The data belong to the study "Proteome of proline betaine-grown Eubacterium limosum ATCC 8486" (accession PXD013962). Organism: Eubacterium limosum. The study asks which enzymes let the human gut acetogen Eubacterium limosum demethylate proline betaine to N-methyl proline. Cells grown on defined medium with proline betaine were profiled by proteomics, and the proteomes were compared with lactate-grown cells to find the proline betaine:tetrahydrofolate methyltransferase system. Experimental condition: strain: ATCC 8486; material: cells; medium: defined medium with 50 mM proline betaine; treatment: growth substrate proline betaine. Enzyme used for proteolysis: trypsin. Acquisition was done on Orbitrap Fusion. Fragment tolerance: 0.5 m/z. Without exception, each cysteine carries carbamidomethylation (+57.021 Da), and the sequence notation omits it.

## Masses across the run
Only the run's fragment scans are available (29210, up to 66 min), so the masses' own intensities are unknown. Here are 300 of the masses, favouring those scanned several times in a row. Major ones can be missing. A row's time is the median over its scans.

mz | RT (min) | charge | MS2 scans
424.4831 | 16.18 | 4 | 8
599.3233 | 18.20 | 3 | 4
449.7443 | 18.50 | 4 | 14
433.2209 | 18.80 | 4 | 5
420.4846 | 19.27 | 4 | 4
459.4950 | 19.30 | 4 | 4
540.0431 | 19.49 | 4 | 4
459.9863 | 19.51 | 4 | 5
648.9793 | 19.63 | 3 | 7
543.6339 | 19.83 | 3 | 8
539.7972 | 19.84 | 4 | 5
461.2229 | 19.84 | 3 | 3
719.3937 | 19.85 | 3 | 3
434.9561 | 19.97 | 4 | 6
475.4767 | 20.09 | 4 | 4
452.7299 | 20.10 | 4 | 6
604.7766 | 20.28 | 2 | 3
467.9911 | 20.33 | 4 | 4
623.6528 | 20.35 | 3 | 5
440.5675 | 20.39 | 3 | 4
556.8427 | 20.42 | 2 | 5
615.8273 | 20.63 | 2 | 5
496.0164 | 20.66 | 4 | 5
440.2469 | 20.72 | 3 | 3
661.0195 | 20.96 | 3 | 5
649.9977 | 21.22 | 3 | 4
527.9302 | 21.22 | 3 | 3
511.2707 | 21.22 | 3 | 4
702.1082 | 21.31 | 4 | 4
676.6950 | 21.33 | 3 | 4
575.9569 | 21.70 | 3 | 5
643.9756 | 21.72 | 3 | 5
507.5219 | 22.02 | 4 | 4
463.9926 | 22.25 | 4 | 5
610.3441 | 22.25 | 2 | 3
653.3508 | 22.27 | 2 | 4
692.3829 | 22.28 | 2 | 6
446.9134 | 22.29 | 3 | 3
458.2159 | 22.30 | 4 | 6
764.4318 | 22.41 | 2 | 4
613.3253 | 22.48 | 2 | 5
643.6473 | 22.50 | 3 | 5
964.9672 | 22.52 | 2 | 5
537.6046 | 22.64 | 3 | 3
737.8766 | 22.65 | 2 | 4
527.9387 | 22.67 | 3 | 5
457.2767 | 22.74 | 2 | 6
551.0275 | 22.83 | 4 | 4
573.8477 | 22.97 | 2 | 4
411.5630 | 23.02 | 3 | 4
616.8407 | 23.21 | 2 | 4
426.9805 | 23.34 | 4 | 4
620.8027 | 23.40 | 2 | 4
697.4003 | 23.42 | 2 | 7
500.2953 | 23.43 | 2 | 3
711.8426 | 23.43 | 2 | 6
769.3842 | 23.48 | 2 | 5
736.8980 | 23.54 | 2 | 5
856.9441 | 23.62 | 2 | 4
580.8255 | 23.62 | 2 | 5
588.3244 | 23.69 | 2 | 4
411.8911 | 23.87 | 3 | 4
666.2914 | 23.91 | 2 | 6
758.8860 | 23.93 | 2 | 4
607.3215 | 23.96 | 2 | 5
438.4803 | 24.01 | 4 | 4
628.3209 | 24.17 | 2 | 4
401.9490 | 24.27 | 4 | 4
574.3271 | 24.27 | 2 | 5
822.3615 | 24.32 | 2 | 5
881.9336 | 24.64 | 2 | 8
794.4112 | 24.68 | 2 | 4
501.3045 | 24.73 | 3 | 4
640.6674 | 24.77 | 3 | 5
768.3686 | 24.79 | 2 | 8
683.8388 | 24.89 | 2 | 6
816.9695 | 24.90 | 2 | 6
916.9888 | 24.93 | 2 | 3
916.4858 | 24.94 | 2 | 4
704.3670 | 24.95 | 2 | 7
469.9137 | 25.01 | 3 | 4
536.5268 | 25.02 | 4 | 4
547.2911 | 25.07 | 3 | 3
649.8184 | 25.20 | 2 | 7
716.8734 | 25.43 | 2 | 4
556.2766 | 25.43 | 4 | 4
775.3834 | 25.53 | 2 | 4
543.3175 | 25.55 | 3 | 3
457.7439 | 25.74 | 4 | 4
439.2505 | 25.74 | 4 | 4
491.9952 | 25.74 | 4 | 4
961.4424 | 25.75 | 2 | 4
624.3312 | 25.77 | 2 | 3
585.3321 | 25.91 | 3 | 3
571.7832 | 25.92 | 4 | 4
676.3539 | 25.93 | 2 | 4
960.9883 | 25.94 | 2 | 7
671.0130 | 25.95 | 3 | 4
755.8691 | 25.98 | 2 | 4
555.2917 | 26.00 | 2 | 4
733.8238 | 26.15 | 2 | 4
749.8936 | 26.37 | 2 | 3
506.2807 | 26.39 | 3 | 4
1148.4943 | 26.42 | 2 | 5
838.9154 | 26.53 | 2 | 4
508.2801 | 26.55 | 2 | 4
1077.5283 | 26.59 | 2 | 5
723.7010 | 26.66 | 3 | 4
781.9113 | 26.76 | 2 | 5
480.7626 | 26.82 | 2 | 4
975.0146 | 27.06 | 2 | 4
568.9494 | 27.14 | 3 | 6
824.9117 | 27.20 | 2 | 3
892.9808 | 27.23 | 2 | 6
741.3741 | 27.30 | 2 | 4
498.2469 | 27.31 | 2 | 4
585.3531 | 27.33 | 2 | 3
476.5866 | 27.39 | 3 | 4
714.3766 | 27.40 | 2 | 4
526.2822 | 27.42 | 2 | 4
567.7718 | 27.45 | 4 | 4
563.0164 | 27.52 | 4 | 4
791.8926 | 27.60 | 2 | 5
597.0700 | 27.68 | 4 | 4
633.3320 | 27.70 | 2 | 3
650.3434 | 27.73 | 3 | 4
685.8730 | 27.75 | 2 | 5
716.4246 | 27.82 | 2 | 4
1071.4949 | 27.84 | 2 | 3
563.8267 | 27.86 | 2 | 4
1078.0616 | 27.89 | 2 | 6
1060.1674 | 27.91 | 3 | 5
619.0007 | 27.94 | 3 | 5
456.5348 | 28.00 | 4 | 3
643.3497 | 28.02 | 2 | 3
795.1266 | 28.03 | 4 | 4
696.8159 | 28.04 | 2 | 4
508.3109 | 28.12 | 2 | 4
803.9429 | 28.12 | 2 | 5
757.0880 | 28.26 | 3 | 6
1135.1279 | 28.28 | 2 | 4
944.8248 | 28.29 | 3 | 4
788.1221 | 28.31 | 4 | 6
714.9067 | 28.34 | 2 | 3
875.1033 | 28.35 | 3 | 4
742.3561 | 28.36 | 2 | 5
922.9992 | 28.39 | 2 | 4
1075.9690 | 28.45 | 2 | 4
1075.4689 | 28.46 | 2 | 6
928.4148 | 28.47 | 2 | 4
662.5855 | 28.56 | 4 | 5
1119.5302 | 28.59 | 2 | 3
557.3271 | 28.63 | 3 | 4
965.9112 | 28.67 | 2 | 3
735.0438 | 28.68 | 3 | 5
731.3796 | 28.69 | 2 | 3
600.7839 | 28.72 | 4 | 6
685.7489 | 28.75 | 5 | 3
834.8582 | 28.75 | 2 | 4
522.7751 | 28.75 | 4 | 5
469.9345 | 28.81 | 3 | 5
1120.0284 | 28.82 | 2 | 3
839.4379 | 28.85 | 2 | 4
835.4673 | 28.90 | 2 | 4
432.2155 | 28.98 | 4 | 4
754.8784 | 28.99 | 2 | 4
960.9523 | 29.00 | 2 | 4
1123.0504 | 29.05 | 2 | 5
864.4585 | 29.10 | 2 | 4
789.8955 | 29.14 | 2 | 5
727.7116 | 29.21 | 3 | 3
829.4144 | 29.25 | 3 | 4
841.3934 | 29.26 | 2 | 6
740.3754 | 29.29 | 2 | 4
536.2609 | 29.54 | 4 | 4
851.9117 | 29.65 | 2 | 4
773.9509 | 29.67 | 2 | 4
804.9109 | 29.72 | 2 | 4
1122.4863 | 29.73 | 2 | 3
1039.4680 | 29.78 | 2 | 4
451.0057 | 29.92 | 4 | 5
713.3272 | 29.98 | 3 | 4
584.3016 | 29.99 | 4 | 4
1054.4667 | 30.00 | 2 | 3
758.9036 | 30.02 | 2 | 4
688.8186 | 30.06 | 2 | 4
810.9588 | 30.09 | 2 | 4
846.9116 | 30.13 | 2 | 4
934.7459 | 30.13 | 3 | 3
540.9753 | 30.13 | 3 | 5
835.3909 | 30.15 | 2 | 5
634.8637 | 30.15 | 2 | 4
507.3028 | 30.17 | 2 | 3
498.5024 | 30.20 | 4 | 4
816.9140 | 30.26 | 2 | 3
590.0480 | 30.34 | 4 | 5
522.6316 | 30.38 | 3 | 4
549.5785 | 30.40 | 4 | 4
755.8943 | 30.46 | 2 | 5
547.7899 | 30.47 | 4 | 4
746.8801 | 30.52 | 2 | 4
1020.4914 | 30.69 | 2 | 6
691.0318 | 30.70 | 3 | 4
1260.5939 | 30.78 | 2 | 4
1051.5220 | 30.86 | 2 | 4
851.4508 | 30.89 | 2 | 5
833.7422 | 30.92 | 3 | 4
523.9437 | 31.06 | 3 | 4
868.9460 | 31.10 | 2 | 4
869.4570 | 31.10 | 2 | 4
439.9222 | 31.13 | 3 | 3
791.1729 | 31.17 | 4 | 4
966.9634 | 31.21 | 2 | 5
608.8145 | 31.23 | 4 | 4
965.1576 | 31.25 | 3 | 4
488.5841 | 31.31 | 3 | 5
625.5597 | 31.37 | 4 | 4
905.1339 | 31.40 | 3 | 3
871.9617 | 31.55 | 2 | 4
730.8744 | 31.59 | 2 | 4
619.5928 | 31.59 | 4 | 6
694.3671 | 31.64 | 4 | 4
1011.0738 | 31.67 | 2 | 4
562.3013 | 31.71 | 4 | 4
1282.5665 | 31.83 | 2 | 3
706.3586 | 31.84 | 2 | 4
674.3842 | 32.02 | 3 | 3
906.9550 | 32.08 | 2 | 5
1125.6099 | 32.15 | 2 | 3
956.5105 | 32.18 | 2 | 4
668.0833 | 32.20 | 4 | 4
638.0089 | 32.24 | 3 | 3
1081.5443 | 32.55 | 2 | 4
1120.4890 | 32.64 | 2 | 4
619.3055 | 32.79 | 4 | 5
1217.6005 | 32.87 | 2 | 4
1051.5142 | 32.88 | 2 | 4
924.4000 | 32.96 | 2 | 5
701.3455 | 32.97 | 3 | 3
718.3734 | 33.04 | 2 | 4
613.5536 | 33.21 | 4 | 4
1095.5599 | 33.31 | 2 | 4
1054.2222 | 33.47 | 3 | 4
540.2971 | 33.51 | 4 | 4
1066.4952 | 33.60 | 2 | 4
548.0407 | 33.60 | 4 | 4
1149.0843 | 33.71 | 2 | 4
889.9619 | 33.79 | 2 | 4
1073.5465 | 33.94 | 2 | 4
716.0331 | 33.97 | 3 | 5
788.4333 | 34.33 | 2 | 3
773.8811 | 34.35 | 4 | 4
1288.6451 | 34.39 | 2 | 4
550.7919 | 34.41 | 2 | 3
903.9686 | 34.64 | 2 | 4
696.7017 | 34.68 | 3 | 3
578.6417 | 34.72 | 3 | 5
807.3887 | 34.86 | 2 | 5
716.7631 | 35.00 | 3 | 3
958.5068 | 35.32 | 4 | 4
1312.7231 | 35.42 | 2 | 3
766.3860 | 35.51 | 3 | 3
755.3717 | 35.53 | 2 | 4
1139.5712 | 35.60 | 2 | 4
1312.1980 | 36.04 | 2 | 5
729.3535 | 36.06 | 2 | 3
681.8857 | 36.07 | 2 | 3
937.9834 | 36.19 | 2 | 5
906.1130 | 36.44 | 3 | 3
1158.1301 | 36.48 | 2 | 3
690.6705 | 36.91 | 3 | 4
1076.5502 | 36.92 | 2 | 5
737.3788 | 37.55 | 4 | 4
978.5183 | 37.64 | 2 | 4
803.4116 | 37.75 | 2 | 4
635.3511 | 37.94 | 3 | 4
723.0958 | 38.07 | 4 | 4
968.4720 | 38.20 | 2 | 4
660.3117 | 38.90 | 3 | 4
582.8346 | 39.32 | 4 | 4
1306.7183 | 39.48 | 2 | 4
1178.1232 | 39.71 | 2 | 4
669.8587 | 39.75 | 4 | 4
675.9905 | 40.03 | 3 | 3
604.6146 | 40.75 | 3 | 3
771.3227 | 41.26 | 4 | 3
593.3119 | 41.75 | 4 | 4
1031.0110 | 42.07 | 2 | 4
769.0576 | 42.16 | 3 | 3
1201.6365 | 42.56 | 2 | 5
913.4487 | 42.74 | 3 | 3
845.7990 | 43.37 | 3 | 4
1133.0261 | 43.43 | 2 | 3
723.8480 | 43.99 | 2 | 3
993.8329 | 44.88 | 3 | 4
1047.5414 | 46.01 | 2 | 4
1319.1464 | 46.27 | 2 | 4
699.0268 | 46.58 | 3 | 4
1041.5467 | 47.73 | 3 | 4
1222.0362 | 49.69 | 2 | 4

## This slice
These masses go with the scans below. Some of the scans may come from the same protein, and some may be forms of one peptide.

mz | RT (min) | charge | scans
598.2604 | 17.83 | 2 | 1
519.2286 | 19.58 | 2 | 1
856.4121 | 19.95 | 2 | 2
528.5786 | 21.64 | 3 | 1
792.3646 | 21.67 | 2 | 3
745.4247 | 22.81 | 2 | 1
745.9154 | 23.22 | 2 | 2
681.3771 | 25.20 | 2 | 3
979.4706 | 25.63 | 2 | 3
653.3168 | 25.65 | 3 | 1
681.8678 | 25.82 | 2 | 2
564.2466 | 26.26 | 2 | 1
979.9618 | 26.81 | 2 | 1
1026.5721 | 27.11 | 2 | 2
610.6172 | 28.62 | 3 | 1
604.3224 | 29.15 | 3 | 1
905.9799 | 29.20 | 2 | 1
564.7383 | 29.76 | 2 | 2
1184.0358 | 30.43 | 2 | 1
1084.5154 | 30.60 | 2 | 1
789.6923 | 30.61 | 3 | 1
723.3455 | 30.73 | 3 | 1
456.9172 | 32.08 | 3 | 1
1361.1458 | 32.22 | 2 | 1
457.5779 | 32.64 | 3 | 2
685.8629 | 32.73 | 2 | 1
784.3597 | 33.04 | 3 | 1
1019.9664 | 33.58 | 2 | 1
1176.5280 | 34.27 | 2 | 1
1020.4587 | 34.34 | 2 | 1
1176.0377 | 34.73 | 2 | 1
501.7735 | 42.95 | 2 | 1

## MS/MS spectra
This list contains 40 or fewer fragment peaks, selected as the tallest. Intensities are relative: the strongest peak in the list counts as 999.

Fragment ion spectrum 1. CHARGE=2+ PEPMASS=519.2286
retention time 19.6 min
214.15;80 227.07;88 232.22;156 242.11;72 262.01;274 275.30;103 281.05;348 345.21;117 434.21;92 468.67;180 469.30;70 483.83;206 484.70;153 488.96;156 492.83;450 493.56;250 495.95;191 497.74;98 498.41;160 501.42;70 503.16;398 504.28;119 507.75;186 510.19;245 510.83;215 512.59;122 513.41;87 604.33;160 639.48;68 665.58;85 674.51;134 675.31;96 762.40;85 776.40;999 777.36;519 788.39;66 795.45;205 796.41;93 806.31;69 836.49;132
Candidate: TCGDCVLGR, 0.99
Protein: 5,10-methylenetetrahydrofolate reductase (B2M23_04860, A0AAC9QST4)
Ion assignments: 232.22 [y2]; 345.21 [y3]; 604.33 [y5]; 776.40 [y7]; 468.67 [y8++]; 262.01 [b2]; 434.21 [b4]; 806.31 [b7]; 214.15 [y2-H2O]; 788.39 [b7-H2O]; 510.19 [precursor-H2O++]; 777.36 [y7 iso1]

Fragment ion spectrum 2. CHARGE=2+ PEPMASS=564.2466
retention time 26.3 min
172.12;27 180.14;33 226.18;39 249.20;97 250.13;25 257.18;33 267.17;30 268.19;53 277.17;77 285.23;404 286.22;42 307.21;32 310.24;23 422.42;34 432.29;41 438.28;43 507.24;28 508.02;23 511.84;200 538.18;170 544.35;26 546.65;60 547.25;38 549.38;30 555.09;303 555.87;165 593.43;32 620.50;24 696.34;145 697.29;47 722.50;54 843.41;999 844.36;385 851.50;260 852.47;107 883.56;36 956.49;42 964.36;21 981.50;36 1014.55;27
Candidate: NGIFEEMCK, 0.99
Protein: 5,10-methylenetetrahydrofolate reductase (B2M23_04860, A0AAC9QST4)
Ion assignments: 307.21 [y2]; 438.28 [y3]; 696.34 [y5]; 843.41 [y6]; 422.42 [y6++]; 956.49 [y7]; 507.24 [y8++]; 172.12 [b2]; 285.23 [b3]; 432.29 [b4]; 981.50 [b8]; 549.38 [y4-H2O]; 267.17 [b3-H2O]; 268.19 [b3-NH3]; 544.35 [b5-NH3]; 964.36 [b8-NH3]; 257.18 [a3]; 555.09 [precursor-H2O++]; 697.29 [y5 iso1]; 844.36 [y6 iso1]

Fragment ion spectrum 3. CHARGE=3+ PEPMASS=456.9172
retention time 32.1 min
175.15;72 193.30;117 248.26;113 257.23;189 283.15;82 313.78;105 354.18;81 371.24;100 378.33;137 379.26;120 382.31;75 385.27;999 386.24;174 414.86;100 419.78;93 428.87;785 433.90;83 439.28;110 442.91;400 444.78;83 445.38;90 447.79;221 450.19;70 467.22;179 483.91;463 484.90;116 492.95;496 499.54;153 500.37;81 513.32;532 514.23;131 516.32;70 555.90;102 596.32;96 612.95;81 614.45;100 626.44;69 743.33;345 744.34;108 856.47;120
Candidate: EELLEEIQPLR, 0.99
Protein: 5,10-methylenetetrahydrofolate reductase (B2M23_04860, A0AAC9QST4)
Ion assignments: 175.15 [y1]; 385.27 [y3]; 193.30 [y3++]; 513.32 [y4]; 257.23 [y4++]; 626.44 [y5]; 313.78 [y5++]; 378.33 [y6++]; 442.91 [y7++]; 499.54 [y8++]; 555.90 [y9++]; 614.45 [b5]; 743.33 [b6]; 856.47 [b7]; 428.87 [b7++]; 492.95 [b8++]; 433.90 [y7-H2O++]; 354.18 [b3-H2O]; 467.22 [b4-H2O]; 596.32 [b5-H2O]; 419.78 [b7-H2O++]; 483.91 [b8-H2O++]; 386.24 [y3 iso1]; 514.23 [y4 iso1]; 744.34 [b6 iso1]

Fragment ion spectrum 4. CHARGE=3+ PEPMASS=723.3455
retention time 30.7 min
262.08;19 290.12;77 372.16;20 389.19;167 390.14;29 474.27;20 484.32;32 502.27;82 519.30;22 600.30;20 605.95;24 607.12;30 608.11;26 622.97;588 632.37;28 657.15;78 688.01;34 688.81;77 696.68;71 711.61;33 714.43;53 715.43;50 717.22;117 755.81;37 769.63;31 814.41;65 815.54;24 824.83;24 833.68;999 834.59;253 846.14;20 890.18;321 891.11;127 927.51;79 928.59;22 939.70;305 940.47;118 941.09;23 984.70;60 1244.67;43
Candidate: CEVIPENDCAWIEIYKK as its M+1 isotope, 0.90
Protein: 5,10-methylenetetrahydrofolate reductase (B2M23_04860, A0AAC9QST4)
Ion assignments: 605.95 [y9++]; 833.68 [y13++]; 890.18 [y14++]; 939.70 [y15++]; 290.12 [b2]; 389.19 [b3]; 502.27 [b4]; 688.01 [b11++]; 484.32 [b4-H2O]; 262.08 [a2]; 474.27 [a4]; 814.41 [a7]; 717.22 [precursor-H2O+++]; 390.14 [b3 iso1]

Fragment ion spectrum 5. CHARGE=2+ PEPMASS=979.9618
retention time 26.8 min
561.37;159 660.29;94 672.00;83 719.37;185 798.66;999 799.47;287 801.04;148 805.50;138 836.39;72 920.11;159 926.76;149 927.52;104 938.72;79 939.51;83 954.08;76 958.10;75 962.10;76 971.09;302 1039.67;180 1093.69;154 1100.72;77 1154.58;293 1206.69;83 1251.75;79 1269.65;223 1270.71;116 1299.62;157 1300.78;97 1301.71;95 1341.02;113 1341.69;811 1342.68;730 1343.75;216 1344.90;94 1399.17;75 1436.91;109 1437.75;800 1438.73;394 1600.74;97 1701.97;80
Candidate: KETYPAN[+0.9840]DTMFVGETVR, 0.99
Protein: 5,10-methylenetetrahydrofolate reductase (B2M23_04860, A0AAC9QST4)
Ion assignments: 561.37 [y5]; 660.29 [y6]; 938.72 [y8]; 1039.67 [y9]; 1154.58 [y10]; 1269.65 [y11]; 1437.75 [y13]; 1600.74 [y14]; 801.04 [y14++]; 1701.97 [y15]; 805.50 [b7]; 1299.62 [b11]; 1251.75 [y11-H2O]; 719.37 [y13++ or b13-H2O++]; 971.09 [precursor-H2O++]; 1270.71 [y11 iso1]; 1300.78 [b11 iso1]; 1438.73 [y13 iso1]

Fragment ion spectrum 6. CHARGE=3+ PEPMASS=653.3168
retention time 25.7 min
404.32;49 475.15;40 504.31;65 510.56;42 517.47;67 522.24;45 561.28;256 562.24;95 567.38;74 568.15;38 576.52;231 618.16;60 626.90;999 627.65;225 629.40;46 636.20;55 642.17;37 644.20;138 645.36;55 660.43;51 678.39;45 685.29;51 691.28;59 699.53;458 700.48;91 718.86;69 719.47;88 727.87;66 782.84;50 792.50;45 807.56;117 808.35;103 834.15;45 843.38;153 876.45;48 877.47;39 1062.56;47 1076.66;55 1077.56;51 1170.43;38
Candidate: KETYPANDTMFVGETVR, 0.90
Protein: 5,10-methylenetetrahydrofolate reductase (B2M23_04860, A0AAC9QST4)
Ion assignments: 561.28 [y5]; 660.43 [y6]; 807.56 [y7]; 404.32 [y7++]; 522.24 [b4]; 576.52 [b10++]; 699.53 [b12++]; 727.87 [b13++]; 792.50 [b14++]; 562.24 [y5 iso1]

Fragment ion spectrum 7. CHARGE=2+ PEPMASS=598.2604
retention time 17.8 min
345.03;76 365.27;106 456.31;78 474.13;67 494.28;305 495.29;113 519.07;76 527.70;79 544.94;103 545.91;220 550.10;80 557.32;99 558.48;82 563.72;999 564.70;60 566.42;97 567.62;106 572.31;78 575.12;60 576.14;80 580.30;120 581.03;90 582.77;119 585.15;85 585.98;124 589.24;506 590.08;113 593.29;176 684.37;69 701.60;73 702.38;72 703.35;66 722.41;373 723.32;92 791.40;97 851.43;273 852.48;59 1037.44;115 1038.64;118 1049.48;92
Candidate: TGGEEEVEAM[+15.9949]K, 0.99
Protein: 5,10-methylenetetrahydrofolate reductase (B2M23_04860, A0AAC9QST4)
Ion assignments: 365.27 [y3]; 494.28 [y4]; 593.29 [y5]; 722.41 [y6]; 851.43 [y7]; 1037.44 [y9]; 474.13 [b5]; 702.38 [b7]; 1049.48 [b10]; 456.31 [b5-H2O]; 684.37 [b7-H2O]; 589.24 [precursor-H2O++]; 495.29 [y4 iso1]; 723.32 [y6 iso1]; 852.48 [y7 iso1]

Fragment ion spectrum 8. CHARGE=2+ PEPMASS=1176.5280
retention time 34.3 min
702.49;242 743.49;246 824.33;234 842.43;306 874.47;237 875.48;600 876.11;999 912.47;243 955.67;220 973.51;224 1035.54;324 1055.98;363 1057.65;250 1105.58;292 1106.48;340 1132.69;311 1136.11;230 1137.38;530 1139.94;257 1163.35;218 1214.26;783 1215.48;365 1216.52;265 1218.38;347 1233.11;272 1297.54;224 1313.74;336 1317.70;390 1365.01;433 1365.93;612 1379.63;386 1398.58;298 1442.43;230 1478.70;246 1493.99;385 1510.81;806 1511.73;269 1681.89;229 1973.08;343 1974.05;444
Candidate: GELGEADAVLCMACGDGVQ[+0.9840]TVAK, 0.70; something else, 0.30
Protein: 5,10-methylenetetrahydrofolate reductase (B2M23_04860, A0AAC9QST4), if the peptide is right
Ion assignments: 875.48 [y9]; 1035.54 [y10]; 1106.48 [y11]; 1510.81 [y14]; 743.49 [b8]; 842.43 [b9]; 955.67 [b10]; 1317.70 [b13]; 824.33 [b9-H2O]; 1511.73 [y14 iso1]

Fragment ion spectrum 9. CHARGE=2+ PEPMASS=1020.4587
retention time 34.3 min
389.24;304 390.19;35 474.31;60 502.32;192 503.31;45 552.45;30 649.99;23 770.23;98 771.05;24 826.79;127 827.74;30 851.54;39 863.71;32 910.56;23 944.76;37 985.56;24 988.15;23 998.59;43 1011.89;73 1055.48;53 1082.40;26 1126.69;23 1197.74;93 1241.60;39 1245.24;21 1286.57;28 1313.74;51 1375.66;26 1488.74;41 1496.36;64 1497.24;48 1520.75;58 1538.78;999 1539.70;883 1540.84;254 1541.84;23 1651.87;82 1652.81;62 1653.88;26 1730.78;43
Candidate: CEVIPEN[+0.9840]DCAWIEIYK, 0.95
Protein: 5,10-methylenetetrahydrofolate reductase (B2M23_04860, A0AAC9QST4)
Ion assignments: 552.45 [y4]; 851.54 [y6]; 1197.74 [y9]; 1538.78 [y12]; 770.23 [y12++]; 1651.87 [y13]; 826.79 [y13++]; 389.24 [b3]; 502.32 [b4]; 1375.66 [b11]; 1488.74 [b12]; 1730.78 [b14]; 1520.75 [y12-H2O]; 474.31 [a4]; 390.19 [b3 iso1]; 503.31 [b4 iso1]; 1539.70 [y12 iso1]; 1652.81 [y13 iso1]

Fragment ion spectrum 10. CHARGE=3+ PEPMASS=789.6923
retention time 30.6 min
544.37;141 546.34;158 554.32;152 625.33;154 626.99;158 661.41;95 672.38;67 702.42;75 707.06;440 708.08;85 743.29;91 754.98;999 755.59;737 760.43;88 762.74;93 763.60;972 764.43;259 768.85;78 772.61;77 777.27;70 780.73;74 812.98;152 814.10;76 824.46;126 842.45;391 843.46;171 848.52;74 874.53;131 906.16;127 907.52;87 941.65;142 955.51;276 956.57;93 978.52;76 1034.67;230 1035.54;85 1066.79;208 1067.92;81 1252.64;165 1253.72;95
Candidate: GELGEADAVLCM[+15.9949]ACGDGVQTVAK, 0.99
Protein: 5,10-methylenetetrahydrofolate reductase (B2M23_04860, A0AAC9QST4)
Ion assignments: 546.34 [y5]; 702.42 [y7]; 874.53 [y9]; 1252.64 [y12]; 626.99 [y12++]; 707.06 [y13++]; 763.60 [y14++]; 812.98 [y15++]; 848.52 [y16++]; 906.16 [y17++]; 941.65 [y18++]; 672.38 [b7]; 743.29 [b8]; 842.45 [b9]; 955.51 [b10]; 544.37 [y11-H2O++]; 824.46 [b9-H2O or b16-H2O++]; 1034.67 [y20++ or y10]; 843.46 [b9 iso1]; 956.57 [b10 iso1]; 1253.72 [y12 iso1]

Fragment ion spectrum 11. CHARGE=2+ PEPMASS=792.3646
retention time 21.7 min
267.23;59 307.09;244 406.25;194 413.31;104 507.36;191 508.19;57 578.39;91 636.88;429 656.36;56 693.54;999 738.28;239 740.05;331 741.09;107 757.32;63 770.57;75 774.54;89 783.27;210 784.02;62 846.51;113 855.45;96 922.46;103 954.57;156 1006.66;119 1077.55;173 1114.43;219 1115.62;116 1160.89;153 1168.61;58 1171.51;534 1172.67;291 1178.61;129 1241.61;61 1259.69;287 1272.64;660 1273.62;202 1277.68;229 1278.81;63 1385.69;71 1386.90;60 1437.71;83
Candidate: VVITGCSECATVCK, 0.99
Protein: 5,10-methylenetetrahydrofolate reductase (B2M23_04860, A0AAC9QST4)
Ion assignments: 307.09 [y2]; 406.25 [y3]; 507.36 [y4]; 578.39 [y5]; 738.28 [y6]; 954.57 [y8]; 1114.43 [y9]; 1171.51 [y10]; 1272.64 [y11]; 636.88 [y11++]; 1385.69 [y12]; 693.54 [y12++]; 413.31 [b4]; 846.51 [b8]; 1006.66 [b9]; 1077.55 [b10]; 1178.61 [b11]; 1277.68 [b12]; 1437.71 [b13]; 1259.69 [b12-H2O]; 783.27 [precursor-H2O++]; 508.19 [y4 iso1]; 1115.62 [y9 iso1]; 1172.67 [y10 iso1]; 1273.62 [y11 iso1]; 1278.81 [b12 iso1]

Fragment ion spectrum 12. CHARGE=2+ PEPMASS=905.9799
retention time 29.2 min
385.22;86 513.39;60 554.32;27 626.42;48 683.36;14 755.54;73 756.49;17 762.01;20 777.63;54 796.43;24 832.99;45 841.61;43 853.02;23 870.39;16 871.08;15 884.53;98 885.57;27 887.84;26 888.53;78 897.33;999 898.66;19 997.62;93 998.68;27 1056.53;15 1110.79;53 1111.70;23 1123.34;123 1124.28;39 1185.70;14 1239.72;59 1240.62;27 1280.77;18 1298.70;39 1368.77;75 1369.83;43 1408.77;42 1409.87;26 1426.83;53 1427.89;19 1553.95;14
Compared with scan 3, this peptide measures about 442.22 Da heavier. The peaks in common include that scan's y3, y4 and y5. Shifted by that mass: that scan's b5 to 1056.53 (b9 here), b6 to 1185.70 (b10 here), b7 to 1298.70 (b11 here).
Candidate: EQGKEELLEEIQPLR, 0.99
Protein: 5,10-methylenetetrahydrofolate reductase (B2M23_04860, A0AAC9QST4)
Ion assignments: 385.22 [y3]; 513.39 [y4]; 626.42 [y5]; 755.54 [y6]; 884.53 [y7]; 997.62 [y8]; 1110.79 [y9]; 1239.72 [y10]; 1368.77 [y11]; 777.63 [y13++]; 841.61 [y14++]; 1056.53 [b9]; 1185.70 [b10]; 1298.70 [b11]; 1426.83 [b12]; 554.32 [b5-H2O]; 683.36 [b6-H2O]; 796.43 [b7-H2O]; 1280.77 [b11-H2O]; 1408.77 [b12-H2O]; 897.33 [precursor-H2O++]; 756.49 [y6 iso1]; 885.57 [y7 iso1]; 998.68 [y8 iso1]; 1111.70 [y9 iso1]; 1240.62 [y10 iso1]; 1369.83 [y11 iso1]; 1427.89 [b12 iso1]

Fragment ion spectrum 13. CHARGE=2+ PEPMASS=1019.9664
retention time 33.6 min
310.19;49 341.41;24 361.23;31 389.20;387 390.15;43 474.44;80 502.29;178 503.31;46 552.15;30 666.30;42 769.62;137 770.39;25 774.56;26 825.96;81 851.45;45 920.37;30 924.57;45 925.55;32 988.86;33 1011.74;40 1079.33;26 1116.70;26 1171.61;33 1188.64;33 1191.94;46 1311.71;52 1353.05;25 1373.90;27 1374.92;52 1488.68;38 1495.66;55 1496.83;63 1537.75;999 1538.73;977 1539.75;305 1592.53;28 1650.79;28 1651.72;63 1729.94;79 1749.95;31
Relative to scan 9, this peptide measures about 0.98 Da lighter. The peaks in common include scan 9's b3, b4, y4 and y6.
Candidate: CEVIPENDCAWIEIYK, 0.99
Protein: 5,10-methylenetetrahydrofolate reductase (B2M23_04860, A0AAC9QST4)
Ion assignments: 310.19 [y2]; 552.15 [y4]; 851.45 [y6]; 1311.71 [y10]; 1537.75 [y12]; 769.62 [y12++]; 1650.79 [y13]; 825.96 [y13++]; 1749.95 [y14]; 389.20 [b3]; 502.29 [b4]; 1188.64 [b10]; 1729.94 [b14]; 1171.61 [b10-NH3]; 361.23 [a3]; 474.44 [a4]; 390.15 [b3 iso1]; 503.31 [b4 iso1]; 1538.73 [y12 iso1]

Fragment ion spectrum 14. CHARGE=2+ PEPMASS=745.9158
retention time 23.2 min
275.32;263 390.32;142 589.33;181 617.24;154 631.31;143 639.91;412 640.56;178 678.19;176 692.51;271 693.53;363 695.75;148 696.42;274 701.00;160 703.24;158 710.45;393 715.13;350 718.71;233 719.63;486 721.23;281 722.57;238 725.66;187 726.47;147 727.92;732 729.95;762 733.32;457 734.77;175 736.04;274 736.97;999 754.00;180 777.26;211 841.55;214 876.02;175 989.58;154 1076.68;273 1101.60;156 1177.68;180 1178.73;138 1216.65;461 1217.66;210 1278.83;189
Candidate: VLTTSCNVLLN[+0.9840]KK, 0.98
Protein: 5,10-methylenetetrahydrofolate reductase (B2M23_04860, A0AAC9QST4)
Ion assignments: 275.32 [y2]; 390.32 [y3]; 989.58 [y8]; 1076.68 [y9]; 1177.68 [y10]; 589.33 [y10++]; 1278.83 [y11]; 639.91 [y11++]; 696.42 [y12++]; 1101.60 [b10]; 1216.65 [b11]; 736.97 [precursor-H2O++]; 1178.73 [y10 iso1]; 1217.66 [b11 iso1]

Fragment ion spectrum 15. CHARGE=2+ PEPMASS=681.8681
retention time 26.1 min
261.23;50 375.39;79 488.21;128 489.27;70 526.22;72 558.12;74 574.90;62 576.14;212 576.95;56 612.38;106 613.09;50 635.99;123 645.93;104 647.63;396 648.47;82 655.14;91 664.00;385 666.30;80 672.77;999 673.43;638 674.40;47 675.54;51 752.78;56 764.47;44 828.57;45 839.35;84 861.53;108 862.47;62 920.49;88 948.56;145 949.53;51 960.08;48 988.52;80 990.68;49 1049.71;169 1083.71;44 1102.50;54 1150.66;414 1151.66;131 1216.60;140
Relative to scan 14, this peptide measures about 128.10 Da lighter. The peaks in common include that scan's b11. Moved by the same mass, divided by the ion's charge: that scan's y8 to 861.53 (y7 here), y9 to 948.56 (y8 here), y10 to 1049.71 (y9 here), y11 to 1150.66 (y10 here), y11++ to 576.14 (y10++ here).
Candidate: VLTTSCNVLLN[+0.9840]K, 0.85; something else, 0.15
Protein: 5,10-methylenetetrahydrofolate reductase (B2M23_04860, A0AAC9QST4)
Ion assignments: 375.39 [y3]; 488.21 [y4]; 861.53 [y7]; 948.56 [y8]; 1049.71 [y9]; 1150.66 [y10]; 576.14 [y10++]; 988.52 [b9]; 1216.60 [b11]; 1083.71 [b10-H2O]; 672.77 [precursor-H2O++]; 862.47 [y7 iso1]; 949.53 [y8 iso1]; 1151.66 [y10 iso1]

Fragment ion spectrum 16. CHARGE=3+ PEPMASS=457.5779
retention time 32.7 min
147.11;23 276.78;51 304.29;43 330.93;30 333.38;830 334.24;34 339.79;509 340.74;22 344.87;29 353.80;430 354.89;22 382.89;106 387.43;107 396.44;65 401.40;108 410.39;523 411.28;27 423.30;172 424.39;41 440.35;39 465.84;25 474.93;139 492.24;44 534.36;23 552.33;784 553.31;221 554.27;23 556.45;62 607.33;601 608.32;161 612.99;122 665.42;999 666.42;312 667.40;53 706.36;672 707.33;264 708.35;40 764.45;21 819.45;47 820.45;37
Candidate: KSFEDVLEYLK, 0.99
Protein: 5,10-methylenetetrahydrofolate reductase (B2M23_04860, A0AAC9QST4)
Ion assignments: 147.11 [y1]; 423.30 [y3]; 552.33 [y4]; 276.78 [y4++]; 665.42 [y5]; 333.38 [y5++]; 764.45 [y6]; 382.89 [y6++]; 440.35 [y7++]; 492.24 [b4]; 607.33 [b5]; 304.29 [b5++]; 706.36 [b6]; 353.80 [b6++]; 819.45 [b7]; 410.39 [b7++]; 474.93 [b8++]; 556.45 [b9++]; 534.36 [y4-H2O]; 401.40 [b7-H2O++]; 465.84 [b8-H2O++]; 612.99 [b10++ or y10-H2O++]; 424.39 [y3 iso1]; 553.31 [y4 iso1]; 608.32 [b5 iso1]; 666.42 [y5 iso1]; 707.33 [b6 iso1]

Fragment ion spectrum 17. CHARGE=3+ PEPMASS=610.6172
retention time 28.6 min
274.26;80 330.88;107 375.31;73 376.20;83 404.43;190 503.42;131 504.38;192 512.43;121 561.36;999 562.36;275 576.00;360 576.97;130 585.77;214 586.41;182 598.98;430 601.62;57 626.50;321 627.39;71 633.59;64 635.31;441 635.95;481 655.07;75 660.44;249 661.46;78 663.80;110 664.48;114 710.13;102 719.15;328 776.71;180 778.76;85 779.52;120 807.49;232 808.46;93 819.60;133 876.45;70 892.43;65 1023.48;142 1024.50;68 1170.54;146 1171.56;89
Compared with scan 6, this peptide measures about 128.10 Da lighter. Recurring here: that scan's y5, y6, y7 and y7++. Shifted by that mass, divided by the ion's charge: scan 6's b10++ to 512.43 (b9++ here), b13++ to 663.80 (b12++ here).
Candidate: ETYPANDTMFVGETVR, 0.99
Protein: 5,10-methylenetetrahydrofolate reductase (B2M23_04860, A0AAC9QST4)
Ion assignments: 274.26 [y2]; 375.31 [y3]; 504.38 [y4]; 561.36 [y5]; 660.44 [y6]; 330.88 [y6++]; 807.49 [y7]; 404.43 [y7++]; 719.15 [y13++]; 892.43 [b8]; 1023.48 [b9]; 512.43 [b9++]; 1170.54 [b10]; 585.77 [b10++]; 663.80 [b12++]; 778.76 [b14++]; 710.13 [y13-H2O++]; 376.20 [b3-H2O]; 503.42 [b9-H2O++]; 626.50 [b11-H2O++]; 655.07 [b12-H2O++]; 819.60 [b15-H2O++]; 808.46 [y7 iso1]; 1024.50 [b9 iso1]; 1171.56 [b10 iso1]

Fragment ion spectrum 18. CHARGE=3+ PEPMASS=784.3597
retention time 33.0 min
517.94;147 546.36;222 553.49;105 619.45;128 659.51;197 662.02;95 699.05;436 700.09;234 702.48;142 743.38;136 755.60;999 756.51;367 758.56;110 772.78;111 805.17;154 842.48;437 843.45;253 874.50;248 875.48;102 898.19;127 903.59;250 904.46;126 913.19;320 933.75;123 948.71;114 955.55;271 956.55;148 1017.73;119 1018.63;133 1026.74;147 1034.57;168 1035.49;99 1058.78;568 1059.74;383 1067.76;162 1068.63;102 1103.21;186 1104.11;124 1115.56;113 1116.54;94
Relative to scan 10, the neutral mass is about 16.00 Da lighter. Recurring here: that scan's b8, b9, b10, y5, y7 and y9. Shifted by that mass, divided by the ion's charge: scan 10's y13++ to 699.05, y14++ to 755.60, y15++ to 805.17, y17++ to 898.19, y18++ to 933.75.
Candidate: GELGEADAVLCMACGDGVQTVAK, 0.99
Protein: 5,10-methylenetetrahydrofolate reductase (B2M23_04860, A0AAC9QST4)
Ion assignments: 546.36 [y5]; 702.48 [y7]; 874.50 [y9]; 1034.57 [y10]; 517.94 [y10++]; 553.49 [y11++]; 699.05 [y13++]; 755.60 [y14++]; 805.17 [y15++]; 898.19 [y17++]; 933.75 [y18++]; 1026.74 [y20++]; 743.38 [b8]; 842.48 [b9]; 955.55 [b10]; 1115.56 [b11]; 659.51 [b13++]; 903.59 [b18++]; 1067.76 [b21++]; 1103.21 [b22++]; 1058.78 [b21-H2O++]; 843.45 [b9 iso1]; 875.48 [y9 iso1]; 956.55 [b10 iso1]; 1035.49 [y10 iso1]; 1116.54 [b11 iso1]

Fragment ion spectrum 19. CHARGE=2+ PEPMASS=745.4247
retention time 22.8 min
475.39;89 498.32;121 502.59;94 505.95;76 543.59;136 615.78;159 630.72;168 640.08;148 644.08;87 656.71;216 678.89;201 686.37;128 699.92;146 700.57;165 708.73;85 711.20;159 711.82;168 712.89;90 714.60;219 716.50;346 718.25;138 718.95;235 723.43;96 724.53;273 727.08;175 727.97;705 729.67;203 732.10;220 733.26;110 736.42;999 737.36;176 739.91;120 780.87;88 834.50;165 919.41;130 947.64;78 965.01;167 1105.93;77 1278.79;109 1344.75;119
Candidate: VLTTSCNVLLNKK, 0.90
Protein: 5,10-methylenetetrahydrofolate reductase (B2M23_04860, A0AAC9QST4)
Ion assignments: 714.60 [y6]; 736.42 [precursor-H2O++]

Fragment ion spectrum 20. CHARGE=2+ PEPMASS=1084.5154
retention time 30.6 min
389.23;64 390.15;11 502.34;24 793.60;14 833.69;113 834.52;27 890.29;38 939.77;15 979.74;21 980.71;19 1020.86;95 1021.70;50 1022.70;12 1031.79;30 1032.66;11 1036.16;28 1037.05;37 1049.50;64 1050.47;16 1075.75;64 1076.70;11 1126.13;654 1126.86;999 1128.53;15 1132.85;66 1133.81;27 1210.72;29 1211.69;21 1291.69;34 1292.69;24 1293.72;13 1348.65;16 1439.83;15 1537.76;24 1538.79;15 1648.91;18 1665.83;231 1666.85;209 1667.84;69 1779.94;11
Candidate: CEVIPENDCAWIEIYKK as its M+1 isotope, 0.99
Protein: 5,10-methylenetetrahydrofolate reductase (B2M23_04860, A0AAC9QST4)
Ion assignments: 793.60 [y6]; 979.74 [y7]; 1210.72 [y9]; 1665.83 [y13]; 833.69 [y13++]; 890.29 [y14++]; 389.23 [b3]; 502.34 [b4]; 390.15 [b3 iso1]; 1211.69 [y9 iso1]; 1666.85 [y13 iso1]

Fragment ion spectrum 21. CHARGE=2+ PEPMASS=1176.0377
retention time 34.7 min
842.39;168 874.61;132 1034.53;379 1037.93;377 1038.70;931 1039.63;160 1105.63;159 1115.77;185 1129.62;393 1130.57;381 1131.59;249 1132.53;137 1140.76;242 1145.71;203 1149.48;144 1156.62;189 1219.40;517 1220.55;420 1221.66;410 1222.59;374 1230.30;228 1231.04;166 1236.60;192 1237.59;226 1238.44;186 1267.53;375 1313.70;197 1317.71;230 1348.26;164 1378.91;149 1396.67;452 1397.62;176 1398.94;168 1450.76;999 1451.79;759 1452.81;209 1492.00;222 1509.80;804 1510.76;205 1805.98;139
The same neutral mass as scan 18, at another charge, but 2 min later. Shared peaks include that scan's b9, y9 and y10.
Candidate: GELGEADAVLCMACGDGVQTVAK, 0.90
Protein: 5,10-methylenetetrahydrofolate reductase (B2M23_04860, A0AAC9QST4)
Ion assignments: 874.61 [y9]; 1034.53 [y10]; 1105.63 [y11]; 1236.60 [y12]; 1396.67 [y13]; 1509.80 [y14]; 842.39 [b9]; 1317.71 [b13]; 1397.62 [y13 iso1]; 1510.76 [y14 iso1]

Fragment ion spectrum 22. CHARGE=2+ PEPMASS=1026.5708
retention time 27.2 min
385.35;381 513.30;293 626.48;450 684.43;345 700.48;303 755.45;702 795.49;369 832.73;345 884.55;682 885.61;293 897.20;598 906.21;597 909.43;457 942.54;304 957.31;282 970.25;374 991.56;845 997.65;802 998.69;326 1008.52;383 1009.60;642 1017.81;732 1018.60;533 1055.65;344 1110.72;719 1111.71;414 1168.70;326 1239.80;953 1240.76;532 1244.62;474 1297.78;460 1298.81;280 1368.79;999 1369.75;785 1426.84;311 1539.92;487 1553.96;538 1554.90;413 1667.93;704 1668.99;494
Relative to scan 12, this peptide measures about 241.18 Da heavier. Recurring here: that scan's y4, y5, y6, y7, y8, y9, y10 and y11. Moved by the same mass: scan 12's b9 to 1297.78 (b11 here), b10 to 1426.84 (b12 here), b11 to 1539.92 (b13 here), b12 to 1667.93 (b14 here).
Candidate: LKEQGKEELLEEIQPLR, 0.99
Protein: 5,10-methylenetetrahydrofolate reductase (B2M23_04860, A0AAC9QST4)
Ion assignments: 385.35 [y3]; 513.30 [y4]; 626.48 [y5]; 755.45 [y6]; 884.55 [y7]; 997.65 [y8]; 1110.72 [y9]; 1239.80 [y10]; 1368.79 [y11]; 1553.96 [y13]; 906.21 [y15++]; 970.25 [y16++]; 684.43 [b6]; 942.54 [b8]; 1055.65 [b9]; 1168.70 [b10]; 1297.78 [b11]; 1426.84 [b12]; 1539.92 [b13]; 1667.93 [b14]; 795.49 [b7-H2O]; 1017.81 [precursor-H2O++]; 885.61 [y7 iso1]; 998.69 [y8 iso1]; 1111.71 [y9 iso1]; 1240.76 [y10 iso1]; 1298.81 [b11 iso1]; 1369.75 [y11 iso1]; 1554.90 [y13 iso1]; 1668.99 [b14 iso1]

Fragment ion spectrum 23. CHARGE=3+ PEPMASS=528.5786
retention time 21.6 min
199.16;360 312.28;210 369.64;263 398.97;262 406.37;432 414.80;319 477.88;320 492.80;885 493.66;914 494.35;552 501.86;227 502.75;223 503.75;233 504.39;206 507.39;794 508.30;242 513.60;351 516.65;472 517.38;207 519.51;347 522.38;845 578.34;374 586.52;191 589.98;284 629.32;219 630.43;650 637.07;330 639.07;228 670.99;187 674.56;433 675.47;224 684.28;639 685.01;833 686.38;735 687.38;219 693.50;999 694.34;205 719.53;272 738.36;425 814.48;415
The same neutral mass as scan 11, at another charge and at about the same time. The peaks in common include that scan's y3, y4, y5, y6, y11++ and y12++.
Candidate: VVITGCSECATVCK, 0.99
Protein: 5,10-methylenetetrahydrofolate reductase (B2M23_04860, A0AAC9QST4)
Ion assignments: 406.37 [y3]; 507.39 [y4]; 578.34 [y5]; 738.36 [y6]; 369.64 [y6++]; 477.88 [y8++]; 586.52 [y10++]; 637.07 [y11++]; 693.50 [y12++]; 199.16 [b2]; 312.28 [b3]; 630.43 [b6]; 503.75 [b9++]; 589.98 [b11++]; 719.53 [b13++]; 414.80 [b8-H2O++]; 508.30 [y4 iso1]

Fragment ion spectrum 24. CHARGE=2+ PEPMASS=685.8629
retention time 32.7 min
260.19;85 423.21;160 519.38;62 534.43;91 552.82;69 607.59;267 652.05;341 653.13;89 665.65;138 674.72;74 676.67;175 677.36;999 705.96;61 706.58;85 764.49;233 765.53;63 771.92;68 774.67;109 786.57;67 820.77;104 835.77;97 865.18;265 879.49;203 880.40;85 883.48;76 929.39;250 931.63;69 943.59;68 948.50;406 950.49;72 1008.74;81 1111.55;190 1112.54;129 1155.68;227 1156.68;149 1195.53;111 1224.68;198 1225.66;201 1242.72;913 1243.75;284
Candidate: KSFEDVLEYLK, 0.99
Protein: 5,10-methylenetetrahydrofolate reductase (B2M23_04860, A0AAC9QST4)
Ion assignments: 260.19 [y2]; 423.21 [y3]; 764.49 [y6]; 879.49 [y7]; 1008.74 [y8]; 1155.68 [y9]; 1242.72 [y10]; 948.50 [b8]; 1111.55 [b9]; 1224.68 [b10]; 534.43 [y4-H2O]; 1225.66 [y10-NH3]; 931.63 [b8-NH3]; 677.36 [precursor-H2O++]; 765.53 [y6 iso1]; 880.40 [y7 iso1]; 1112.54 [b9 iso1]; 1156.68 [y9 iso1]; 1243.75 [y10 iso1]

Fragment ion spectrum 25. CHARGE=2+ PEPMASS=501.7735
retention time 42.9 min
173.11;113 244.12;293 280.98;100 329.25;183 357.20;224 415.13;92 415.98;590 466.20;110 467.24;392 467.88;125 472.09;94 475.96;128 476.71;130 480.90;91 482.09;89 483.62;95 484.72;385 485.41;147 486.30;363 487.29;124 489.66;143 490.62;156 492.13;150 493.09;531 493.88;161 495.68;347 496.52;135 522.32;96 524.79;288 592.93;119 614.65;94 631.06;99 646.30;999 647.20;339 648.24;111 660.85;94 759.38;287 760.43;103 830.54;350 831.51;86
Candidate: TAAICPITR, 0.99
Protein: 5,10-methylenetetrahydrofolate reductase (B2M23_04860, A0AAC9QST4)
Ion assignments: 486.30 [y4]; 646.30 [y5]; 759.38 [y6]; 830.54 [y7]; 415.98 [y7++]; 173.11 [b2]; 244.12 [b3]; 357.20 [b4]; 329.25 [a4]; 493.09 [precursor-H2O++]; 487.29 [y4 iso1]; 647.20 [y5 iso1]; 760.43 [y6 iso1]; 831.51 [y7 iso1]

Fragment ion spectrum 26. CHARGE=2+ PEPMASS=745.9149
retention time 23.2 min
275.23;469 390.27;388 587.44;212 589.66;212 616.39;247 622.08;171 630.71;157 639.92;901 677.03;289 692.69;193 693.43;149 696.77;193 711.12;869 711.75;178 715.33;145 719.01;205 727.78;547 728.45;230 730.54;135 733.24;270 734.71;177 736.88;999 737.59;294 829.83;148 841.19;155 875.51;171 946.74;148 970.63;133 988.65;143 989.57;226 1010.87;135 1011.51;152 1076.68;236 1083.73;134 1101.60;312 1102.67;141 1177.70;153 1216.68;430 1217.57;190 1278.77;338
The same precursor as scan 14 and at about the same time. The peaks in common include that scan's y2, y3, y8, y9, y10, y10++, y11 and y11++.
Candidate: VLTTSCNVLLN[+0.9840]KK, 0.98
Protein: 5,10-methylenetetrahydrofolate reductase (B2M23_04860, A0AAC9QST4)
Ion assignments: 275.23 [y2]; 390.27 [y3]; 616.39 [y5]; 989.57 [y8]; 1076.68 [y9]; 1177.70 [y10]; 589.66 [y10++]; 1278.77 [y11]; 639.92 [y11++]; 875.51 [b8]; 988.65 [b9]; 1101.60 [b10]; 1216.68 [b11]; 970.63 [b9-H2O]; 736.88 [precursor-H2O++]; 1102.67 [b10 iso1]; 1217.57 [b11 iso1]

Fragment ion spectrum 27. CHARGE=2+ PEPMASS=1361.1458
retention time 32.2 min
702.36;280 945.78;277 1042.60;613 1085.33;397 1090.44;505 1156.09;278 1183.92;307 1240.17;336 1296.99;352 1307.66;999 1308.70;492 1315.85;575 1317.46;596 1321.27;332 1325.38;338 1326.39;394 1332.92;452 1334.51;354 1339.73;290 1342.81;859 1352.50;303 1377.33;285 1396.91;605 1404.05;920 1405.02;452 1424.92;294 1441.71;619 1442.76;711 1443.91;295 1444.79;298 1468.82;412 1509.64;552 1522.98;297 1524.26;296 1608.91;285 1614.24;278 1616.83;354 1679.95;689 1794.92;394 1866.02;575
Candidate: EIKGELGEADAVLCMACGDGVQTVAK, 0.90
Protein: 5,10-methylenetetrahydrofolate reductase (B2M23_04860, A0AAC9QST4)
Ion assignments: 702.36 [y7]; 1396.91 [y13]; 1509.64 [y14]; 1608.91 [y15]; 1679.95 [y16]; 1794.92 [y17]; 1866.02 [y18]; 1240.17 [y24++]; 1296.99 [y25++]; 1042.60 [b10]; 1616.83 [b15]; 1352.50 [precursor-H2O++]

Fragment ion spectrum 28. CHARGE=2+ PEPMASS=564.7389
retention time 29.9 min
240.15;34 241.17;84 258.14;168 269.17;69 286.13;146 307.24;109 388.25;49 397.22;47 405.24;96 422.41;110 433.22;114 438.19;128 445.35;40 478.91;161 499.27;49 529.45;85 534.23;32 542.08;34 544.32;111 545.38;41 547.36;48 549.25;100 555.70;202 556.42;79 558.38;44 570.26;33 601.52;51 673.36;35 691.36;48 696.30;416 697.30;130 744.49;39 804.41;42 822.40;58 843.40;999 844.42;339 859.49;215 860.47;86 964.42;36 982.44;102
Relative to scan 2, this peptide measures about 0.98 Da heavier. The peaks in common include that scan's y2, y3, y5, y6 and y6++.
Candidate: N[+0.9840]GIFEEMCK, 0.98
Protein: 5,10-methylenetetrahydrofolate reductase (B2M23_04860, A0AAC9QST4)
Ion assignments: 307.24 [y2]; 438.19 [y3]; 696.30 [y5]; 843.40 [y6]; 422.41 [y6++]; 478.91 [y7++]; 286.13 [b3]; 433.22 [b4]; 691.36 [b6]; 822.40 [b7]; 982.44 [b8]; 549.25 [y4-H2O]; 269.17 [b3-NH3]; 544.32 [b5-H2O]; 673.36 [b6-H2O]; 804.41 [b7-H2O]; 964.42 [b8-H2O]; 258.14 [a3]; 405.24 [a4]; 534.23 [a5]; 555.70 [precursor-H2O++]; 697.30 [y5 iso1]; 844.42 [y6 iso1]

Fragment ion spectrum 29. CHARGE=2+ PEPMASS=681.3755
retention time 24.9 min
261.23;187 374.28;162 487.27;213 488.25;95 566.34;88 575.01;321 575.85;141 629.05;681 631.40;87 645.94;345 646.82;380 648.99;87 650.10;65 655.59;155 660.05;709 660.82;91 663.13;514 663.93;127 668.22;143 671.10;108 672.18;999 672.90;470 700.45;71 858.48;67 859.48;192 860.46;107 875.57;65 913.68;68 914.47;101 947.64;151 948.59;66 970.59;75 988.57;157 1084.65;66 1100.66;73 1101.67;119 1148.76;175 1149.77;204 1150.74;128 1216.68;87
Compared with scan 26, the neutral mass is about 129.08 Da lighter. The peaks in common include that scan's b8, b9 and b10. Moved by the same mass: scan 26's y3 to 261.23 (y2 here), y5 to 487.27 (y4 here), y9 to 947.64 (y8 here), y11 to 1149.77 (y10 here).
Candidate: VLTTSCNVLLNK, 0.99
Protein: 5,10-methylenetetrahydrofolate reductase (B2M23_04860, A0AAC9QST4)
Ion assignments: 261.23 [y2]; 374.28 [y3]; 487.27 [y4]; 700.45 [y6]; 947.64 [y8]; 1149.77 [y10]; 875.57 [b8]; 988.57 [b9]; 1101.67 [b10]; 566.34 [y10-H2O++]; 858.48 [b8-NH3]; 970.59 [b9-H2O]; 1084.65 [b10-NH3]; 672.18 [precursor-H2O++]; 488.25 [y4 iso1]; 948.59 [y8 iso1]; 1150.74 [y10 iso1]

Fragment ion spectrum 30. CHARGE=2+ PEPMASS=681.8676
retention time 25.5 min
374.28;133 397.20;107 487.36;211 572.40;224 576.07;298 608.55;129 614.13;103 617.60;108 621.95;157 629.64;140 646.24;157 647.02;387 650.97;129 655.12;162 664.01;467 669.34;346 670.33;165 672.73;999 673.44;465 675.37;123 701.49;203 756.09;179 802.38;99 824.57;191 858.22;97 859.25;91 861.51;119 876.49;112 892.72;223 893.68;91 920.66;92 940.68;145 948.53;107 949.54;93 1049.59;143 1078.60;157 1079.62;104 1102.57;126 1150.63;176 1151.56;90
Same precursor as scan 15. A modification may sit on another residue here, which would move the fragments between the two sites. The peaks in common include that scan's y7, y8, y9, y10 and y10++.
Candidate: VLTTSCN[+0.9840]VLLNK, 0.95
Protein: 5,10-methylenetetrahydrofolate reductase (B2M23_04860, A0AAC9QST4)
Ion assignments: 374.28 [y3]; 487.36 [y4]; 701.49 [y6]; 861.51 [y7]; 948.53 [y8]; 1049.59 [y9]; 1150.63 [y10]; 576.07 [y10++]; 876.49 [b8]; 1102.57 [b10]; 397.20 [b4-H2O]; 672.73 [precursor-H2O++]; 1151.56 [y10 iso1]

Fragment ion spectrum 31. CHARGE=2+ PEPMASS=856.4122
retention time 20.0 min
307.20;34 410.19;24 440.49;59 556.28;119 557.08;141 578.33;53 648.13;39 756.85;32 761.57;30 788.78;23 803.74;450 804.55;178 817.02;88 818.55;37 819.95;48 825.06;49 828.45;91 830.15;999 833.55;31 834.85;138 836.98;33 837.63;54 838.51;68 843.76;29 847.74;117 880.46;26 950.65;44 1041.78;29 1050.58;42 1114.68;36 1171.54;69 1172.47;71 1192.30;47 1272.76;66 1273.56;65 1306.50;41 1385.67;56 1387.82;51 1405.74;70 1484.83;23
Compared with scan 11, the neutral mass is about 128.10 Da heavier. The peaks in common include scan 11's y2, y5, y10 and y12. Shifted by that mass: that scan's b12 to 1405.74 (b13 here).
Candidate: KVVITGCSECATVCK, 0.99
Protein: 5,10-methylenetetrahydrofolate reductase (B2M23_04860, A0AAC9QST4)
Ion assignments: 307.20 [y2]; 578.33 [y5]; 1171.54 [y10]; 1385.67 [y12]; 1484.83 [y13]; 440.49 [b4]; 1405.74 [b13]; 828.45 [b8-NH3]; 1387.82 [b13-H2O]; 847.74 [precursor-H2O++]

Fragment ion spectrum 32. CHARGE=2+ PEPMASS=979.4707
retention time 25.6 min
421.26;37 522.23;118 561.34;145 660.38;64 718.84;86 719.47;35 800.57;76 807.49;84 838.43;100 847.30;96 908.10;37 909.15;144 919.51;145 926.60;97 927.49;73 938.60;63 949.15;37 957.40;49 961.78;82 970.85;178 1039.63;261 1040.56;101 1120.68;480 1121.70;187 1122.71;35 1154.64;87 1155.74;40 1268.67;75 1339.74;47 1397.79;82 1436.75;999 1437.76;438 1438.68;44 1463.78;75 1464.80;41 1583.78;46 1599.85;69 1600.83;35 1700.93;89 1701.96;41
Same neutral mass as scan 6, in a different charge state and at about the same time. Shared peaks include that scan's b4, y5, y6 and y7.
Candidate: KETYPANDTMFVGETVR, 0.99
Protein: 5,10-methylenetetrahydrofolate reductase (B2M23_04860, A0AAC9QST4)
Ion assignments: 561.34 [y5]; 660.38 [y6]; 807.49 [y7]; 938.60 [y8]; 1039.63 [y9]; 1154.64 [y10]; 1268.67 [y11]; 1339.74 [y12]; 1436.75 [y13]; 1599.85 [y14]; 800.57 [y14++]; 1700.93 [y15]; 522.23 [b4]; 919.51 [b8]; 1397.79 [b12]; 1583.78 [b14]; 718.84 [y13++ or b13-H2O++]; 970.85 [precursor-H2O++]; 1040.56 [y9 iso1]; 1155.74 [y10 iso1]; 1437.76 [y13 iso1]; 1600.83 [y14 iso1]; 1701.96 [y15 iso1]

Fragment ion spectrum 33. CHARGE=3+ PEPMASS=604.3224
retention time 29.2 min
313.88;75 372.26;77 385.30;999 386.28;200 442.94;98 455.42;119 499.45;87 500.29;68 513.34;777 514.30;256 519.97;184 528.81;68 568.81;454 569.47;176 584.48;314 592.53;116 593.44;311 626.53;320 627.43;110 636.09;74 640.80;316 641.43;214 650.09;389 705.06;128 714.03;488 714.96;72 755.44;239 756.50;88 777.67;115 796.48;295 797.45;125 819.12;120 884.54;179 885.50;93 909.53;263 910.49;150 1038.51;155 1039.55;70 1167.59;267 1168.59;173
The same neutral mass as scan 12, in a different charge state and at about the same time. Shared peaks include scan 12's y3, y4, y5, y6, y7 and y13++.
Candidate: EQGKEELLEEIQPLR, 0.99
Protein: 5,10-methylenetetrahydrofolate reductase (B2M23_04860, A0AAC9QST4)
Ion assignments: 385.30 [y3]; 513.34 [y4]; 626.53 [y5]; 313.88 [y5++]; 755.44 [y6]; 884.54 [y7]; 442.94 [y7++]; 499.45 [y8++]; 777.67 [y13++]; 528.81 [b9++]; 593.44 [b10++]; 650.09 [b11++]; 714.03 [b12++]; 819.12 [b14++]; 909.53 [b8-H2O]; 455.42 [b8-H2O++]; 1038.51 [b9-H2O]; 519.97 [b9-H2O++]; 1167.59 [b10-H2O]; 584.48 [b10-H2O++]; 640.80 [b11-H2O++]; 705.06 [b12-H2O++]; 386.28 [y3 iso1]; 514.30 [y4 iso1]; 627.43 [y5 iso1]; 756.50 [y6 iso1]; 885.50 [y7 iso1]; 910.49 [b8-H2O iso1]; 1168.59 [b10-H2O iso1]

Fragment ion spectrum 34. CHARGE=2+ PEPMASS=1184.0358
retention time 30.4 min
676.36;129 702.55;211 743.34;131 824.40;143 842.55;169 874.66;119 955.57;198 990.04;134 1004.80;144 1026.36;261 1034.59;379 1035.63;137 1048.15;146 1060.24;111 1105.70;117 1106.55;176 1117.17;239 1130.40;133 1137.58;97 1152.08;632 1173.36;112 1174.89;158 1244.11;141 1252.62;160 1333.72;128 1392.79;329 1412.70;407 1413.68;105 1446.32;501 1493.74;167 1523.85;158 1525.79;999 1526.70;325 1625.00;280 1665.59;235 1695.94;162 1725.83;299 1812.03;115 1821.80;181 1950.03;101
Same neutral mass as scan 10, at another charge and at about the same time. The peaks in common include scan 10's b8, b9, b10, y7, y9 and y12.
Candidate: GELGEADAVLCM[+15.9949]ACGDGVQTVAK, 0.99
Protein: 5,10-methylenetetrahydrofolate reductase (B2M23_04860, A0AAC9QST4)
Ion assignments: 702.55 [y7]; 874.66 [y9]; 1034.59 [y10]; 1105.70 [y11]; 1252.62 [y12]; 1412.70 [y13]; 1525.79 [y14]; 1625.00 [y15]; 1695.94 [y16]; 743.34 [b8]; 842.55 [b9]; 955.57 [b10]; 1333.72 [b13]; 1493.74 [b14]; 1821.80 [b18]; 1950.03 [b19]; 824.40 [b9-H2O]; 1035.63 [y10 iso1]; 1413.68 [y13 iso1]; 1526.70 [y14 iso1]

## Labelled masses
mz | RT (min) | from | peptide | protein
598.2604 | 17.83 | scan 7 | TGGEEEVEAM[+15.9949]K | 5,10-methylenetetrahydrofolate reductase (A0AAC9QST4)
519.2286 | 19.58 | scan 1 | TCGDCVLGR | 5,10-methylenetetrahydrofolate reductase (A0AAC9QST4)
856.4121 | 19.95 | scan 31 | KVVITGCSECATVCK | 5,10-methylenetetrahydrofolate reductase (A0AAC9QST4)
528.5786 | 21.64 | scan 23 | VVITGCSECATVCK | 5,10-methylenetetrahydrofolate reductase (A0AAC9QST4)
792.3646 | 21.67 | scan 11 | VVITGCSECATVCK | 5,10-methylenetetrahydrofolate reductase (A0AAC9QST4)
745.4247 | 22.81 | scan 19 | VLTTSCNVLLNKK | 5,10-methylenetetrahydrofolate reductase (A0AAC9QST4)
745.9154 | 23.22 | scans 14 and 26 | VLTTSCNVLLN[+0.9840]KK | 5,10-methylenetetrahydrofolate reductase (A0AAC9QST4)
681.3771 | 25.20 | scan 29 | VLTTSCNVLLNK | 5,10-methylenetetrahydrofolate reductase (A0AAC9QST4)
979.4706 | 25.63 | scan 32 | KETYPANDTMFVGETVR | 5,10-methylenetetrahydrofolate reductase (A0AAC9QST4)
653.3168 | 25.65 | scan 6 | KETYPANDTMFVGETVR | 5,10-methylenetetrahydrofolate reductase (A0AAC9QST4)
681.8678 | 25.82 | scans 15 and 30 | VLTTSCN[+0.9840]VLLNK | 5,10-methylenetetrahydrofolate reductase (A0AAC9QST4)
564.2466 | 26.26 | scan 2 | NGIFEEMCK | 5,10-methylenetetrahydrofolate reductase (A0AAC9QST4)
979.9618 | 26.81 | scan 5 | KETYPAN[+0.9840]DTMFVGETVR | 5,10-methylenetetrahydrofolate reductase (A0AAC9QST4)
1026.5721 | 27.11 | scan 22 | LKEQGKEELLEEIQPLR | 5,10-methylenetetrahydrofolate reductase (A0AAC9QST4)
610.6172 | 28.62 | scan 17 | ETYPANDTMFVGETVR | 5,10-methylenetetrahydrofolate reductase (A0AAC9QST4)
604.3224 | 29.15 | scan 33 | EQGKEELLEEIQPLR | 5,10-methylenetetrahydrofolate reductase (A0AAC9QST4)
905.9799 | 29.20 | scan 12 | EQGKEELLEEIQPLR | 5,10-methylenetetrahydrofolate reductase (A0AAC9QST4)
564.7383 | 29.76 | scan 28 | N[+0.9840]GIFEEMCK | 5,10-methylenetetrahydrofolate reductase (A0AAC9QST4)
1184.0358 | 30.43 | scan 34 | GELGEADAVLCM[+15.9949]ACGDGVQTVAK | 5,10-methylenetetrahydrofolate reductase (A0AAC9QST4)
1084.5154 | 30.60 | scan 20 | CEVIPENDCAWIEIYKK as its M+1 isotope | 5,10-methylenetetrahydrofolate reductase (A0AAC9QST4)
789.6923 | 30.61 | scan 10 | GELGEADAVLCM[+15.9949]ACGDGVQTVAK | 5,10-methylenetetrahydrofolate reductase (A0AAC9QST4)
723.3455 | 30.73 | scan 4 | CEVIPENDCAWIEIYKK as its M+1 isotope | 5,10-methylenetetrahydrofolate reductase (A0AAC9QST4)
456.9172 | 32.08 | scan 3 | EELLEEIQPLR | 5,10-methylenetetrahydrofolate reductase (A0AAC9QST4)
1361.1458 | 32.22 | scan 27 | EIKGELGEADAVLCMACGDGVQTVAK | 5,10-methylenetetrahydrofolate reductase (A0AAC9QST4)
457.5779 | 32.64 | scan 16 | KSFEDVLEYLK | 5,10-methylenetetrahydrofolate reductase (A0AAC9QST4)
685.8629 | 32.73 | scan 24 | KSFEDVLEYLK | 5,10-methylenetetrahydrofolate reductase (A0AAC9QST4)
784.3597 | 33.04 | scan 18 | GELGEADAVLCMACGDGVQTVAK | 5,10-methylenetetrahydrofolate reductase (A0AAC9QST4)
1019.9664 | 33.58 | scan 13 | CEVIPENDCAWIEIYK | 5,10-methylenetetrahydrofolate reductase (A0AAC9QST4)
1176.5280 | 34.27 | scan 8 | GELGEADAVLCMACGDGVQ[+0.9840]TVAK (uncertain) | 5,10-methylenetetrahydrofolate reductase (A0AAC9QST4), if the peptide is right
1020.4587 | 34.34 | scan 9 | CEVIPEN[+0.9840]DCAWIEIYK | 5,10-methylenetetrahydrofolate reductase (A0AAC9QST4)
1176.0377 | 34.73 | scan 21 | GELGEADAVLCMACGDGVQTVAK | 5,10-methylenetetrahydrofolate reductase (A0AAC9QST4)
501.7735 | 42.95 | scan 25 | TAAICPITR | 5,10-methylenetetrahydrofolate reductase (A0AAC9QST4)

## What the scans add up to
- Scans 1, 2, 3, 4, 5, 6, 7, 9, 10, 11, 12, 13, 14, 15, 16, 17, 18, 19, 20, 21, 22, 23, 24, 25, 26, 27, 28, 29, 30, 31, 32, 33 and 34: 18 peptides of 5,10-methylenetetrahydrofolate reductase (B2M23_04860, A0AAC9QST4). These scans cover residues 7-17, 21-46, 61-73, 77-102, 106-149 and 167-200 of its 221 residues. Scan 8 may belong here too.